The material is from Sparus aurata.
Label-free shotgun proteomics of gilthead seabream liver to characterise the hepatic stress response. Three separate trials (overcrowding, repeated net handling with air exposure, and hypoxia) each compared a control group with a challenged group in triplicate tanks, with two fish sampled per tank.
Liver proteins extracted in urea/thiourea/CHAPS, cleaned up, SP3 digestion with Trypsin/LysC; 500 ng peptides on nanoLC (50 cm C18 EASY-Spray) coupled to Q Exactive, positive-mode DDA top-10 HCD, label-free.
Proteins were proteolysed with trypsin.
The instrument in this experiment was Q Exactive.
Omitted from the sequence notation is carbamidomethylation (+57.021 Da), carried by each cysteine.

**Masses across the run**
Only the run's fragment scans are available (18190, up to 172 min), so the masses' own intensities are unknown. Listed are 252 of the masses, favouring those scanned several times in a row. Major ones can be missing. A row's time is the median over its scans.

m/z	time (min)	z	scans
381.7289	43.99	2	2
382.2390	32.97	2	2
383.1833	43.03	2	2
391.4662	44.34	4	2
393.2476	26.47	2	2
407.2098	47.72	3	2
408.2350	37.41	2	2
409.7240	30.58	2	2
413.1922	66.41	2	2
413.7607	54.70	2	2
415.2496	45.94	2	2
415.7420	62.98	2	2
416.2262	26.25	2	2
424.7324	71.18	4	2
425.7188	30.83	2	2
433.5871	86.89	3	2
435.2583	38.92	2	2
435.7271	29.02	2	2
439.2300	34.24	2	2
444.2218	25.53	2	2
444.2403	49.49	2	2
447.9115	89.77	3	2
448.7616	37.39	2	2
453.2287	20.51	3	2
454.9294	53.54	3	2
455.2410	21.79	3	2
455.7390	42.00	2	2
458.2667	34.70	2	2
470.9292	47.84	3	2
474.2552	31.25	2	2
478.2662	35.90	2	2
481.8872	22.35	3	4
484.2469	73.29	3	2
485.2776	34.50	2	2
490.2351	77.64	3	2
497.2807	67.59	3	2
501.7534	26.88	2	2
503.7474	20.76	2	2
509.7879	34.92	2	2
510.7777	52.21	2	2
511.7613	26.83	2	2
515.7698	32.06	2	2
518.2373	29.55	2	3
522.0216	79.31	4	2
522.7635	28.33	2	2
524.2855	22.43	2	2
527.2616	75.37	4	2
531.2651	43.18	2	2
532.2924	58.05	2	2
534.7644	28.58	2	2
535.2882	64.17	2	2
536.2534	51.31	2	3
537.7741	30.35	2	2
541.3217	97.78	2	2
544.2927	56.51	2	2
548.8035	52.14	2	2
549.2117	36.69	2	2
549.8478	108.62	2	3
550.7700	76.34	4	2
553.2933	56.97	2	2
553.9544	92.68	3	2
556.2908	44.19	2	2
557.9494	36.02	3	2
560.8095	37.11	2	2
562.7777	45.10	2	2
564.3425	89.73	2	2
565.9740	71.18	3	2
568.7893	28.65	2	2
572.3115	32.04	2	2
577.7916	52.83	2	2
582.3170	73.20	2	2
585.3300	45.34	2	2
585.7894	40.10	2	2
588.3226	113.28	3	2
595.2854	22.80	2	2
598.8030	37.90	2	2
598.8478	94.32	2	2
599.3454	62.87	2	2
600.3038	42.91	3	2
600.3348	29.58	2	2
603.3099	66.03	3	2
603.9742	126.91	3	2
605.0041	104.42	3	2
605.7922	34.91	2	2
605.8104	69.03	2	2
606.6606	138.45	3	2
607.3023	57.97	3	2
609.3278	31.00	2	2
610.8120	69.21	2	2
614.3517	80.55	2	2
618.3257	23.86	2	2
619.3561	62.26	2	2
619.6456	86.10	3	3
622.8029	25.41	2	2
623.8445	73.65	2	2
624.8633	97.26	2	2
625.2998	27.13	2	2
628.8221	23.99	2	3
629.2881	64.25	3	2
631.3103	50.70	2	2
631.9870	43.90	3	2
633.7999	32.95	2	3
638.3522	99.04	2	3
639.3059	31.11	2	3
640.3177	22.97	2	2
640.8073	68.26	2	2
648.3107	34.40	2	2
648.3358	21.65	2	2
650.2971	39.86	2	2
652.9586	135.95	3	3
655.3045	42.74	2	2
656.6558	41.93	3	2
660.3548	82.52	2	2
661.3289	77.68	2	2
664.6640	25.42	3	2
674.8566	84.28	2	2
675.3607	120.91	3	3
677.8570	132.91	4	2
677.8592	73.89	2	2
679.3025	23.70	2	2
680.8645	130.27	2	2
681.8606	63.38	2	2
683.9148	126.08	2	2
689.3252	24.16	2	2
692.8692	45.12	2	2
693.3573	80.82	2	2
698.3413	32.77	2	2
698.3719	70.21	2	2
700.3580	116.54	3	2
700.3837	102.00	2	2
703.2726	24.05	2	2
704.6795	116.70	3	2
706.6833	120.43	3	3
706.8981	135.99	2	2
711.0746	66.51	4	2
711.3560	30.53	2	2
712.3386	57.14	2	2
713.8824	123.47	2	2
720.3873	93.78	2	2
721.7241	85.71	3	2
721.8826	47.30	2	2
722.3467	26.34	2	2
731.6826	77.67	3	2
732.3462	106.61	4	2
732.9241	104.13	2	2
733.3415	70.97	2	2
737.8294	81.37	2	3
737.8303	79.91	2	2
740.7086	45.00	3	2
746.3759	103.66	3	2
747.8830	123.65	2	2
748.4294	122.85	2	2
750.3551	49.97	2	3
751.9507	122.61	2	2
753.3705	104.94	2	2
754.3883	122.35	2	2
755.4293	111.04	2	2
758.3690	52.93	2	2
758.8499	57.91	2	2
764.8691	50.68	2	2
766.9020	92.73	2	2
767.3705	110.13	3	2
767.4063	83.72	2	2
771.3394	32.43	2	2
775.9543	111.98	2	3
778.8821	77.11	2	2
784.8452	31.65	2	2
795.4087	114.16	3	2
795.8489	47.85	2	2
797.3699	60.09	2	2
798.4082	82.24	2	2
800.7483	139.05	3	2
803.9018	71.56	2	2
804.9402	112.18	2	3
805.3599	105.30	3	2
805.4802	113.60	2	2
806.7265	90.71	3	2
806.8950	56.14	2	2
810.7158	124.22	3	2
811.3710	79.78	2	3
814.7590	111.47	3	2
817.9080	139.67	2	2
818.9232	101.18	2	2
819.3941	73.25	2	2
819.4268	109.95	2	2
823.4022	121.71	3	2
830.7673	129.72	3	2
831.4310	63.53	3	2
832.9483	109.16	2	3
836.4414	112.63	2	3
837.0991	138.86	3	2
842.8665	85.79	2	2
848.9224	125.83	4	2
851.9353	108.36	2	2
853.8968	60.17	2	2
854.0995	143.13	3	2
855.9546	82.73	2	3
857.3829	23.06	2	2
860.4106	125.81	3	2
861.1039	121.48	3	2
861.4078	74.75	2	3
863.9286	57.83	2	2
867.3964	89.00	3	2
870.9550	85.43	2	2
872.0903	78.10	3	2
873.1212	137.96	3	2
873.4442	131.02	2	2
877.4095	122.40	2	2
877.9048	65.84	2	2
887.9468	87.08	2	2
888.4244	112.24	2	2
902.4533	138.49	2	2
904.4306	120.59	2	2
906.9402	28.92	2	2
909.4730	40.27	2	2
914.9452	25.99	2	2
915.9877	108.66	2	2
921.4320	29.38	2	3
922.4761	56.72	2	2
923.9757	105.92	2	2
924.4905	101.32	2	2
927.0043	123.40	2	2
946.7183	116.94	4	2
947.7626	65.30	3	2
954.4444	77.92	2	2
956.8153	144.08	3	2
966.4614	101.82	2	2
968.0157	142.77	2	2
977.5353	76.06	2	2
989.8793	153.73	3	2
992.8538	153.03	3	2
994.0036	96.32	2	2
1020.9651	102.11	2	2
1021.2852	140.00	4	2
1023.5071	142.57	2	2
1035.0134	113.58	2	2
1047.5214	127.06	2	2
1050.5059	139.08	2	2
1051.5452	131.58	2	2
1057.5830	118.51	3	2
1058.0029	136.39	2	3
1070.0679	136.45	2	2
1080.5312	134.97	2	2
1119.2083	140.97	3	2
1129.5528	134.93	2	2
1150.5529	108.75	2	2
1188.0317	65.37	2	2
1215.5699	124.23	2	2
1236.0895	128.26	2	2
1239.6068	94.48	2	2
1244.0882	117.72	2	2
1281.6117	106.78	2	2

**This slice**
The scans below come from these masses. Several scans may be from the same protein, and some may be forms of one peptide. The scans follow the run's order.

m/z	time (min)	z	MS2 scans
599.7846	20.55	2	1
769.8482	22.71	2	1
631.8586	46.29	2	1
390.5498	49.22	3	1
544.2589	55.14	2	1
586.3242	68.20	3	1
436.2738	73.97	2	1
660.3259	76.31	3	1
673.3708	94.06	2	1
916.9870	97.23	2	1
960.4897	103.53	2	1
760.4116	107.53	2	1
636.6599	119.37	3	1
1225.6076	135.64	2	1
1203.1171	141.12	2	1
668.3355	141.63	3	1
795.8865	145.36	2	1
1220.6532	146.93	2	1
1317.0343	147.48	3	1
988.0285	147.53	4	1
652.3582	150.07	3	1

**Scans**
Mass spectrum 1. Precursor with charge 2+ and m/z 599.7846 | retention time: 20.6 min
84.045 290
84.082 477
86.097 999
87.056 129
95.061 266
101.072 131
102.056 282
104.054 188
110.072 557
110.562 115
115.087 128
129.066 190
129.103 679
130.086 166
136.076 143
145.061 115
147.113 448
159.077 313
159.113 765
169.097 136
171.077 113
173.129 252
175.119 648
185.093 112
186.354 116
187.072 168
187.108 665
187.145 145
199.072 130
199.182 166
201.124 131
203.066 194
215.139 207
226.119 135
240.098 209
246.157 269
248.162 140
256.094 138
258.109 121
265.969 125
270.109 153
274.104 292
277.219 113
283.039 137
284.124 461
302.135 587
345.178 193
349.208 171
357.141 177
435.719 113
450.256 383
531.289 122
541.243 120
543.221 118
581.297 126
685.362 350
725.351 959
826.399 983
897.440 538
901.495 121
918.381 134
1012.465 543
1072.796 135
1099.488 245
Peaks accounted for:
147.113 y1 +K
248.162 y2 +T
349.208 y3 +T
450.256 y4 +T
581.297 y5 +M
725.351 y7 +GS
826.399 y8 +T
897.440 y9 +A
1012.465 y10 +D
1099.488 y11 +S
187.108 b2 +VS
302.135 b3 +D
129.103 y1-H2O
130.086 y1-NH3
541.243 y11-H2O^2
169.097 b2-H2O
284.124 b3-H2O
159.113 a2
145.061 GS internal
159.077 TG internal
187.072 DA internal
203.066 SD internal
256.094 SDA-H2O internal
274.104 SDA internal
84.082 immonium K-NH3
104.054 immonium M
Call: VSDATGSMTTTK
Est. probability: 99%

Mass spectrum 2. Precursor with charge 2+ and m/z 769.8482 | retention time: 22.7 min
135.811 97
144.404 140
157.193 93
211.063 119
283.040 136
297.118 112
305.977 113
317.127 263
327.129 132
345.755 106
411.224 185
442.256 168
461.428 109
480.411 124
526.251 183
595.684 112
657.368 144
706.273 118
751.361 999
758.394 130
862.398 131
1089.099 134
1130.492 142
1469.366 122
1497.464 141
Peaks accounted for:
411.224 y3 +YTK
526.251 y4 +D
751.361 y6 +PQ
317.127 b3 +MGQ
862.398 y7-NH3
Call: MGQQSQQPQDYTK
Est. probability: 90%

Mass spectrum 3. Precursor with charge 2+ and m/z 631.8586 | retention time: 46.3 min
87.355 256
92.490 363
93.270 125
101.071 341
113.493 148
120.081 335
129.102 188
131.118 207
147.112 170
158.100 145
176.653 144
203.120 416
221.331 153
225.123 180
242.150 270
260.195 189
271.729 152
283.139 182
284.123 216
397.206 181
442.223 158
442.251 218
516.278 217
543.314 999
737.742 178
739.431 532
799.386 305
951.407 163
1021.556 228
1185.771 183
Peaks accounted for:
147.112 y1 +K
260.195 y2 +I
543.314 y5 +PGE
739.431 y7 +PV
1021.556 y10 +GPQ
242.150 b2 +IQ
129.102 y1-H2O
225.123 b2-NH3
283.139 QGP internal
284.123 PGE internal
397.206 PGEI internal
101.071 immonium Q
Call: IQGPQPVPGEIK
Est. probability: 90%

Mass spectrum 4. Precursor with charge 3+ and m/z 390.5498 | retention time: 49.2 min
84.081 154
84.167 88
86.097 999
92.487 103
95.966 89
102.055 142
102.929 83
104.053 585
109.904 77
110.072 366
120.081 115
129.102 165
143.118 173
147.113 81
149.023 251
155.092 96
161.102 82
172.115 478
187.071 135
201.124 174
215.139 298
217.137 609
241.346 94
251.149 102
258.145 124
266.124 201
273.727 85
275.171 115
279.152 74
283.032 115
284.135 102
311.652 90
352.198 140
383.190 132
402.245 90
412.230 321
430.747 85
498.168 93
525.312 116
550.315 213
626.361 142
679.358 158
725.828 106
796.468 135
Peaks accounted for:
147.113 y1 +K
275.171 y2 +Q
412.230 y3 +H
525.312 y4 +L
626.361 y5 +T
796.468 y7 +GL
129.102 y1-H2O
258.145 y2-NH3
217.137 a2
187.071 EG internal
215.139 LT internal
251.149 LH internal
266.124 HQ internal
352.198 TLH internal
84.081 immonium K-NH3
86.097 immonium L/I
102.055 immonium E
104.053 immonium M
110.072 immonium H
Call: MLEGLTLHQK
Est. probability: 99%

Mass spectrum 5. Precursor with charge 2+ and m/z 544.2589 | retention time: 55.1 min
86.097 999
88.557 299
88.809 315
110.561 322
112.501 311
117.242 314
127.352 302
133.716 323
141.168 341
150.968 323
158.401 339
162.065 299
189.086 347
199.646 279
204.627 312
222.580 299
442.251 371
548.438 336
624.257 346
Peaks accounted for:
189.086 b2 +TS
Call: TSRCFNFR
Est. probability: 60%

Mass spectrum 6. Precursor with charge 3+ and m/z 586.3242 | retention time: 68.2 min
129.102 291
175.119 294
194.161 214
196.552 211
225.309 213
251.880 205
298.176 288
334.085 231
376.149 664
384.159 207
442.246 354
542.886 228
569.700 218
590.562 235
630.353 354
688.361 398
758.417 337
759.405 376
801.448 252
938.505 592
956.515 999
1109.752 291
Peaks accounted for:
175.119 y1 +R
630.353 y5
758.417 y6 +Q
956.515 y8 +PT
688.361 b6
801.448 b7 +I
938.505 y8-H2O
376.149 PDY internal
Call: IAKPDYIPTQQDVLR
Est. probability: 90%

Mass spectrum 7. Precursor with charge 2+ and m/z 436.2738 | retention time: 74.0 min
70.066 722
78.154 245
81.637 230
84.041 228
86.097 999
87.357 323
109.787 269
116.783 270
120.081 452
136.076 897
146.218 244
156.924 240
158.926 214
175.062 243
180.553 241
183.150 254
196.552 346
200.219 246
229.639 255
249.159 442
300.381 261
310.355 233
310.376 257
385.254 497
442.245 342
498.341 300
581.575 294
Peaks accounted for:
385.254 y3 +LPR
498.341 y4 +I
249.159 a2
70.066 immonium P
86.097 immonium L/I
136.076 immonium Y
Call: LYPILPR
Est. probability: 85%

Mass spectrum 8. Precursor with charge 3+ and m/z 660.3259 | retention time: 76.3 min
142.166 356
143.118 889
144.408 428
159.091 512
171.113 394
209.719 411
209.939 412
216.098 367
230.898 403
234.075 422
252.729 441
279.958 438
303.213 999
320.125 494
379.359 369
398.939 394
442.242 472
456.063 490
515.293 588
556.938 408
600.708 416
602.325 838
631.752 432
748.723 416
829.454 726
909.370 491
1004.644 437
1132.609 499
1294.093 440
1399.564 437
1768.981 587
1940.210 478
Peaks accounted for:
303.213 y2 +KR
515.293 y4 +PD
602.325 y5 +S
829.454 y7 +NI
171.113 b2 +VA
143.118 a2
320.125 DGF internal
Call: VAADGFMSSNGINISPDKR
Est. probability: 90%

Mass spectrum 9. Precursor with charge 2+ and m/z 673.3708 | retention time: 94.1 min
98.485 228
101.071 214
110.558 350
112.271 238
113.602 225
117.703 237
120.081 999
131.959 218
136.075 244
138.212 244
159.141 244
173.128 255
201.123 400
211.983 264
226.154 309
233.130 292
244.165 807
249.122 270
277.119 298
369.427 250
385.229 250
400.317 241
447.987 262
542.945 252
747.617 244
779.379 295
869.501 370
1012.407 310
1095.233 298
Peaks accounted for:
244.165 y2 +PK
869.501 y8
201.123 b2 +VT
226.154 y2-H2O
173.128 a2
120.081 immonium F
Call: VTFELNAEVVPK
Est. probability: 90%

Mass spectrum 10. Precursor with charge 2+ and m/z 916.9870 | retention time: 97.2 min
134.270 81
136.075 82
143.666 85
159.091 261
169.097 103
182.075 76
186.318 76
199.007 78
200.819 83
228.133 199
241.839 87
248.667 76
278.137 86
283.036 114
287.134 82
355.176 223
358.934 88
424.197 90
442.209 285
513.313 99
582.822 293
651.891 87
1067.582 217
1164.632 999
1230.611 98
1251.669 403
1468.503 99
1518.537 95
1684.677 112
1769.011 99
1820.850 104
Peaks accounted for:
513.313 y4
1067.582 y10
1164.632 y11 +P
582.822 y11^2
1251.669 y12 +S
228.133 b2 +VQ
169.097 PA internal
355.176 PAW internal
442.209 PAWS internal
159.091 immonium W
Call: VQPAWSPPAGTEVPQLR
Est. probability: 90%

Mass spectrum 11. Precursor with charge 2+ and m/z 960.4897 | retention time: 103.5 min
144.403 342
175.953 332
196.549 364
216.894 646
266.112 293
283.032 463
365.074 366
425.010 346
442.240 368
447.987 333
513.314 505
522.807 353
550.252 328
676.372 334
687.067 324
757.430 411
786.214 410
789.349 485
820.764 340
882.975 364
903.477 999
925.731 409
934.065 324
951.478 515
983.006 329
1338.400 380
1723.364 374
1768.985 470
Peaks accounted for:
757.430 y7
789.349 b7
951.478 precursor-H2O^2
Call: DRGSPFEFNIGQGQVIR
Est. probability: 60%

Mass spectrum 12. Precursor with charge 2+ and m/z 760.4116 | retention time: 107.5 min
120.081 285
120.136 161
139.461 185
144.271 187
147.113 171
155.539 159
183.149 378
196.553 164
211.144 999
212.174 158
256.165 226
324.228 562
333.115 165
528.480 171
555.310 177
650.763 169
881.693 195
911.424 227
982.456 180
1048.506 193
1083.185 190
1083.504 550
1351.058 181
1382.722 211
Peaks accounted for:
147.113 y1 +K
911.424 y9
982.456 y10 +A
1083.504 y11 +T
211.144 b2 +LP
324.228 b3 +L
183.149 a2
120.081 immonium F
Call: LPLITAGGPAYGFDK
Est. probability: 90%

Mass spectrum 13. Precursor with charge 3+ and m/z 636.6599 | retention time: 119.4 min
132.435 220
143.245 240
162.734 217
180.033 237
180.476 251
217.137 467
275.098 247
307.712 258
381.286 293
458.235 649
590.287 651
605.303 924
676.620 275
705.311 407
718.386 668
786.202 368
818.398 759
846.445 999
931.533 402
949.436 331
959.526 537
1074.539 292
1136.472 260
Peaks accounted for:
590.287 y5
705.311 y6 +D
818.398 y7 +I
949.436 y8 +M
458.235 b4
605.303 b5 +F
718.386 b6 +L
846.445 b7 +Q
959.526 b8 +L
931.533 a8
Call: SRVDFLQLMIDSQNNK
Est. probability: 99%

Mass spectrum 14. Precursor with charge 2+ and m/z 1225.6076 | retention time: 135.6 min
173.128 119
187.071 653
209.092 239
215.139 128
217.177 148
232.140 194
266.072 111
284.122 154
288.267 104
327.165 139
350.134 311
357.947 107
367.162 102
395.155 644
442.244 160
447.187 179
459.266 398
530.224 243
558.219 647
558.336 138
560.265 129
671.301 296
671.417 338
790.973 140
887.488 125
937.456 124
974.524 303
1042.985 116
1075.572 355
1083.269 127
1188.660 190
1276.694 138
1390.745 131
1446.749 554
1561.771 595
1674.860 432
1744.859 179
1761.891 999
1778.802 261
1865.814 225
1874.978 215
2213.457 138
Peaks accounted for:
232.140 y2 +GR
459.266 y4 +NL
558.336 y5 +V
671.417 y6 +L
887.488 y8 +TD
974.524 y9 +S
1075.572 y10 +T
1188.660 y11 +L
1446.749 y14 +GNS
1561.771 y15 +D
1674.860 y16 +L
1761.891 y17 +S
1874.978 y18 +I
284.122 b3 +EPG
442.244 y4-NH3
1744.859 y17-NH3
209.092 b2-H2O
395.155 b4-H2O
558.219 b5-H2O
671.301 b6-H2O
187.071 GE internal
215.139 LT internal
350.134 GEY internal
447.187 PGEY internal
560.265 PGEYI internal
Call: EPGEYISLDGNSLTSTDLVNLGR
Est. probability: 99%

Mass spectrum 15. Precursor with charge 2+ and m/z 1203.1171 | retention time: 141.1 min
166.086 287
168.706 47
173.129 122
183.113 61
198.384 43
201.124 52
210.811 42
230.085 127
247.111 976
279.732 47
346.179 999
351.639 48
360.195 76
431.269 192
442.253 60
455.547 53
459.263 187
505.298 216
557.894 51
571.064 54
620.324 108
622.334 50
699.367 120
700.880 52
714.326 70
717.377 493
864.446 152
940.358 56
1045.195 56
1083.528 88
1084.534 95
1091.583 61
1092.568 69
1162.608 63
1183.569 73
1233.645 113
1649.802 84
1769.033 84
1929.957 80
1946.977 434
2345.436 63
Peaks accounted for:
505.298 y5
620.324 y6 +N(deam)
717.377 y7 +P
864.446 y8 +F
1091.583 y10 +NL
1162.608 y11 +A
1233.645 y12 +A
1649.802 y16
1946.977 y19 +PSL
247.111 b2 +VM(ox)
346.179 b3 +V
459.263 b4 +I
699.367 y7-H2O
1929.957 y19-NH3
183.113 b2-CH4SO
431.269 a4
173.129 SL-CO internal
201.124 SL internal
360.195 M(ox)VI internal
Call: VM(ox)VIPSLSEAEAANLFPN(deam)GVTTK
Est. probability: 99%

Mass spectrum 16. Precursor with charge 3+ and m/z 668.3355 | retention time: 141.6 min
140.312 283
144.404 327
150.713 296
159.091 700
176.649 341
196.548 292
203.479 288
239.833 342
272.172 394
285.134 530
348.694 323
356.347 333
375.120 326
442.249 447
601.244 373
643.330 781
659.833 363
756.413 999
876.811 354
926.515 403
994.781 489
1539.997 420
Peaks accounted for:
272.172 y2 +PR
643.330 y5 +FSH
756.413 y6 +L
926.515 y8 +GI
285.134 b2 +FH
159.091 immonium W
Call: FHDFLGSSWGILFSHPR
Est. probability: 90%

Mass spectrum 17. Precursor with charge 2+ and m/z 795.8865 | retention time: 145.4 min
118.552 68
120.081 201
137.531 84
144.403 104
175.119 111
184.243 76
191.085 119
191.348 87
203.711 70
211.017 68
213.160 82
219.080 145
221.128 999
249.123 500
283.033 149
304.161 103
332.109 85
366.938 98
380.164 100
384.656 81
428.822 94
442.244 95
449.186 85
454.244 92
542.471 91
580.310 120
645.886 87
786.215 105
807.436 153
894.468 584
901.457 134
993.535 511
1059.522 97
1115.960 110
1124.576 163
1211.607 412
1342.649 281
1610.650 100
Peaks accounted for:
175.119 y1 +R
304.161 y2 +E
580.310 y4 +LY
807.436 y6 +NL
894.468 y7 +S
993.535 y8 +V
1124.576 y9 +M
1211.607 y10 +S
1342.649 y11 +M
249.123 b2 +TF
380.164 b3 +M
449.186 b4-H2O
221.128 a2
191.085 MS-CO internal
219.080 MS internal
120.081 immonium F
Call: TFMSMVSNLLYER
Est. probability: 99%

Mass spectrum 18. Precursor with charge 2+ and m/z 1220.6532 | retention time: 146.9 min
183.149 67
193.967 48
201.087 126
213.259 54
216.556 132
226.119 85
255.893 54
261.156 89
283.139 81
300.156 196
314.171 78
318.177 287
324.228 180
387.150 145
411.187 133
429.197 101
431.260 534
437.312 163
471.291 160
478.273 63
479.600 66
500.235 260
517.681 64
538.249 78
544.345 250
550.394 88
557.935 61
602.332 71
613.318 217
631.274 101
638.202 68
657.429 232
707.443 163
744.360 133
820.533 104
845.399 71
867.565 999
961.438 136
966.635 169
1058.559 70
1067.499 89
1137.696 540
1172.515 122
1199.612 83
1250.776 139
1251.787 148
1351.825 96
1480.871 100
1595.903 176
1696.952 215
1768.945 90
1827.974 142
Peaks accounted for:
261.156 y2 +NK
318.177 y3 +G
431.260 y4 +L
544.345 y5 +I
657.429 y6 +L
867.565 y8 +PI
966.635 y9 +V
1137.696 y11 +GN
1250.776 y12 +I
1351.825 y13 +T
1480.871 y14 +E
1595.903 y15 +D
1696.952 y16 +T
1827.974 y17 +M
201.087 b2 +AE
314.171 b3 +L
429.197 b4 +D
500.235 b5 +A
613.318 b6 +L
744.360 b7 +M
845.399 b8 +T
411.187 b4-H2O
1172.515 b11-H2O
300.156 LDA internal
324.228 PIL internal
437.312 PILI internal
550.394 PILIL internal
1251.787 y12 isotope
Call: AELDALMTDETIGNVPILILGNK
Est. probability: 99%

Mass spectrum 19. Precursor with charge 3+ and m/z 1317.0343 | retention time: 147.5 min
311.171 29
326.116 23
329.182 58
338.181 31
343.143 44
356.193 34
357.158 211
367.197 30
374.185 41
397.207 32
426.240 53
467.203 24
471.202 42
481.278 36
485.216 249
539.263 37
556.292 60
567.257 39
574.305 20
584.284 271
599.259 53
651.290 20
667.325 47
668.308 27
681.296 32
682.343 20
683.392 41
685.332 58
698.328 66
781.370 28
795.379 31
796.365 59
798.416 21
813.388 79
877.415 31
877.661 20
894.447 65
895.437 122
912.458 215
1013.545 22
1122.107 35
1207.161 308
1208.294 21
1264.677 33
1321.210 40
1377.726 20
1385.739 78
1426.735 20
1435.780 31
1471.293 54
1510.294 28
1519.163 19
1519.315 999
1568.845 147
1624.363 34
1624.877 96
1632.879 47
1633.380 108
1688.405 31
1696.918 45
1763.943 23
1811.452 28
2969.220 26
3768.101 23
Peaks accounted for:
683.392 y6
1122.107 y20^2
1207.161 y22^2 +GI
1264.677 y23^2 +D
1321.210 y24^2 +I
1385.739 y25^2 +E
1519.315 y28^2 +PAV
1568.845 y29^2 +V
1632.879 y30^2 +Q
1696.918 y31^2 +Q
329.182 b3 +TLN
685.332 b6 +PMQ
813.388 b7 +Q
912.458 b8 +V
1426.735 y12-NH3
1510.294 y28-H2O^2
1624.363 y30-NH3^2
1688.405 y31-NH3^2
311.171 b3-H2O
539.263 b5-H2O
667.325 b6-H2O
668.308 b6-NH3
795.379 b7-H2O
796.365 b7-NH3
894.447 b8-H2O
895.437 b8-NH3
343.143 NPM internal
356.193 QQV internal
357.158 PMQ internal
397.207 PAVE internal
471.202 NPMQ internal
485.216 PMQQ internal
584.284 PMQQV internal
1624.877 y30-NH3^2 isotope
1633.380 y30^2 isotope
Call: TLNPMQQVPAVEIDGITLSQSLAVIQYINETRPGPR
Est. probability: 90%

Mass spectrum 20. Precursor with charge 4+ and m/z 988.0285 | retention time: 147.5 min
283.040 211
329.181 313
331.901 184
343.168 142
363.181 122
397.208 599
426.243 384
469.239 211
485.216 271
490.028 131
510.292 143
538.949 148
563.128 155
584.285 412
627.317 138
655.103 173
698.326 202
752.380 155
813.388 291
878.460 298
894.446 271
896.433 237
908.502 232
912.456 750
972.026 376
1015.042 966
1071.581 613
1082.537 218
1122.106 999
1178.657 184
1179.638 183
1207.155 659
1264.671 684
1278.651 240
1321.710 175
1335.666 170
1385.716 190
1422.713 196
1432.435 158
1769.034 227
Same neutral mass as scan 19, at another charge and at about the same time. Recurring here: that scan's b3, b7, b8, y20^2, y22^2 and y23^2.
Peaks accounted for:
426.243 y4
1015.042 y18^2
1071.581 y19^2 +L
1122.106 y20^2 +T
1178.657 y21^2 +I
1207.155 y22^2 +G
1264.671 y23^2 +D
329.181 b3 +TLN
813.388 b7
912.456 b8 +V
894.446 b8-H2O
397.208 PAVE internal
485.216 PMQQ internal
510.292 PAVEI internal
584.285 PMQQV internal
Call: TLNPMQQVPAVEIDGITLSQSLAVIQYINETRPGPR
Est. probability: 90%

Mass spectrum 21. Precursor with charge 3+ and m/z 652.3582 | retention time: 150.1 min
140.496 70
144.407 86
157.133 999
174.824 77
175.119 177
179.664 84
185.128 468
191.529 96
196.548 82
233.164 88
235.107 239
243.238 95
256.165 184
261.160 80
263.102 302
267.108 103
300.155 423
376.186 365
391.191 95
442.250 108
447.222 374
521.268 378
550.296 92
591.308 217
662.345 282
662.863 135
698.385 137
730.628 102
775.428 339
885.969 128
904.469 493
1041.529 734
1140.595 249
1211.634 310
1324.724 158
Peaks accounted for:
175.119 y1 +R
391.191 y3 +SE
591.308 y5 +SI
662.345 y6 +A
775.428 y7 +L
904.469 y8 +E
1041.529 y9 +H
521.268 y9^2
1140.595 y10 +V
1211.634 y11 +A
1324.724 y12 +I
662.863 y12^2
698.385 y13^2 +A
885.969 y16^2 +DFL
185.128 b2 +AL
300.155 b3 +D
447.222 b4 +F
157.133 a2
233.164 FL-CO internal
235.107 DF-CO internal
256.165 AIA internal
261.160 FL internal
263.102 DF internal
267.108 HE internal
376.186 LDF internal
Call: ALDFLAIAVHELASISER
Est. probability: 99%

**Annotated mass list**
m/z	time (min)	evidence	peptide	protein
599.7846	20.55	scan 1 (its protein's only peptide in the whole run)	VSDATGSMTTTK	CAPG (rests on one peptide)
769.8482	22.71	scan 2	MGQQSQQPQDYTK	FUBP1
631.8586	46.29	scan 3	IQGPQPVPGEIK	SLC25A21
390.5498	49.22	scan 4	MLEGLTLHQK	a variant or close relative of Glutathione S-transferase rho (A0A671U158)
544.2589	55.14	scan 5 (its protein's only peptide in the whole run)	TSRCFNFR (uncertain)	FAM168A, if the peptide is right (rests on one peptide)
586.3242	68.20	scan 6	IAKPDYIPTQQDVLR	GNAI2
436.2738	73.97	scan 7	LYPILPR	a variant or close relative of Cytochrome P450 3A (A0A671TVE8)
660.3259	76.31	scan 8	VAADGFMSSNGINISPDKR	Paraoxonase (A0A671TVX3)
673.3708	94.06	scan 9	VTFELNAEVVPK	PPIF
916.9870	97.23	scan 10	VQPAWSPPAGTEVPQLR	CARS1
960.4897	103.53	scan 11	DRGSPFEFNIGQGQVIR (uncertain)	peptidylprolyl isomerase (A0A671TUY9), if the peptide is right
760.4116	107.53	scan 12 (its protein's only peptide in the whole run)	LPLITAGGPAYGFDK	Guanylate cyclase (A0A671XQT5) (rests on one peptide)
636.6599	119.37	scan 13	SRVDFLQLMIDSQNNK	Cytochrome P450 3A (A0A671TVE8)
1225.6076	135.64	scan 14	EPGEYISLDGNSLTSTDLVNLGR	HAL
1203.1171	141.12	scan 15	VM(ox)VIPSLSEAEAANLFPN(deam)GVTTK	prdx6
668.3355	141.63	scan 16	FHDFLGSSWGILFSHPR	prdx6
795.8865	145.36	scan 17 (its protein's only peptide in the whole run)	TFMSMVSNLLYER	PSMB3 (rests on one peptide)
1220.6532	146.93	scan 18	AELDALMTDETIGNVPILILGNK	sar1b
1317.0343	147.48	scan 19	TLNPMQQVPAVEIDGITLSQSLAVIQYINETRPGPR	GSTZ1
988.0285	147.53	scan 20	TLNPMQQVPAVEIDGITLSQSLAVIQYINETRPGPR	GSTZ1
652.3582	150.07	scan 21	ALDFLAIAVHELASISER	HAL

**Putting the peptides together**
- Scans 7 and 13: 2 peptides of Cytochrome P450 3A (LOC115579252, A0A671TVE8) or of its close relatives.
- Scans 14 and 21: 2 peptides of Histidine ammonia-lyase (HAL, A0A671U271). These scans cover residues 109-131 and 482-499 of its 684 residues.
- Scans 15 and 16: 2 peptides of Peroxiredoxin-6 (prdx6, A0A671V7L5). These scans cover residues 24-40 and 185-207 of its 229 residues.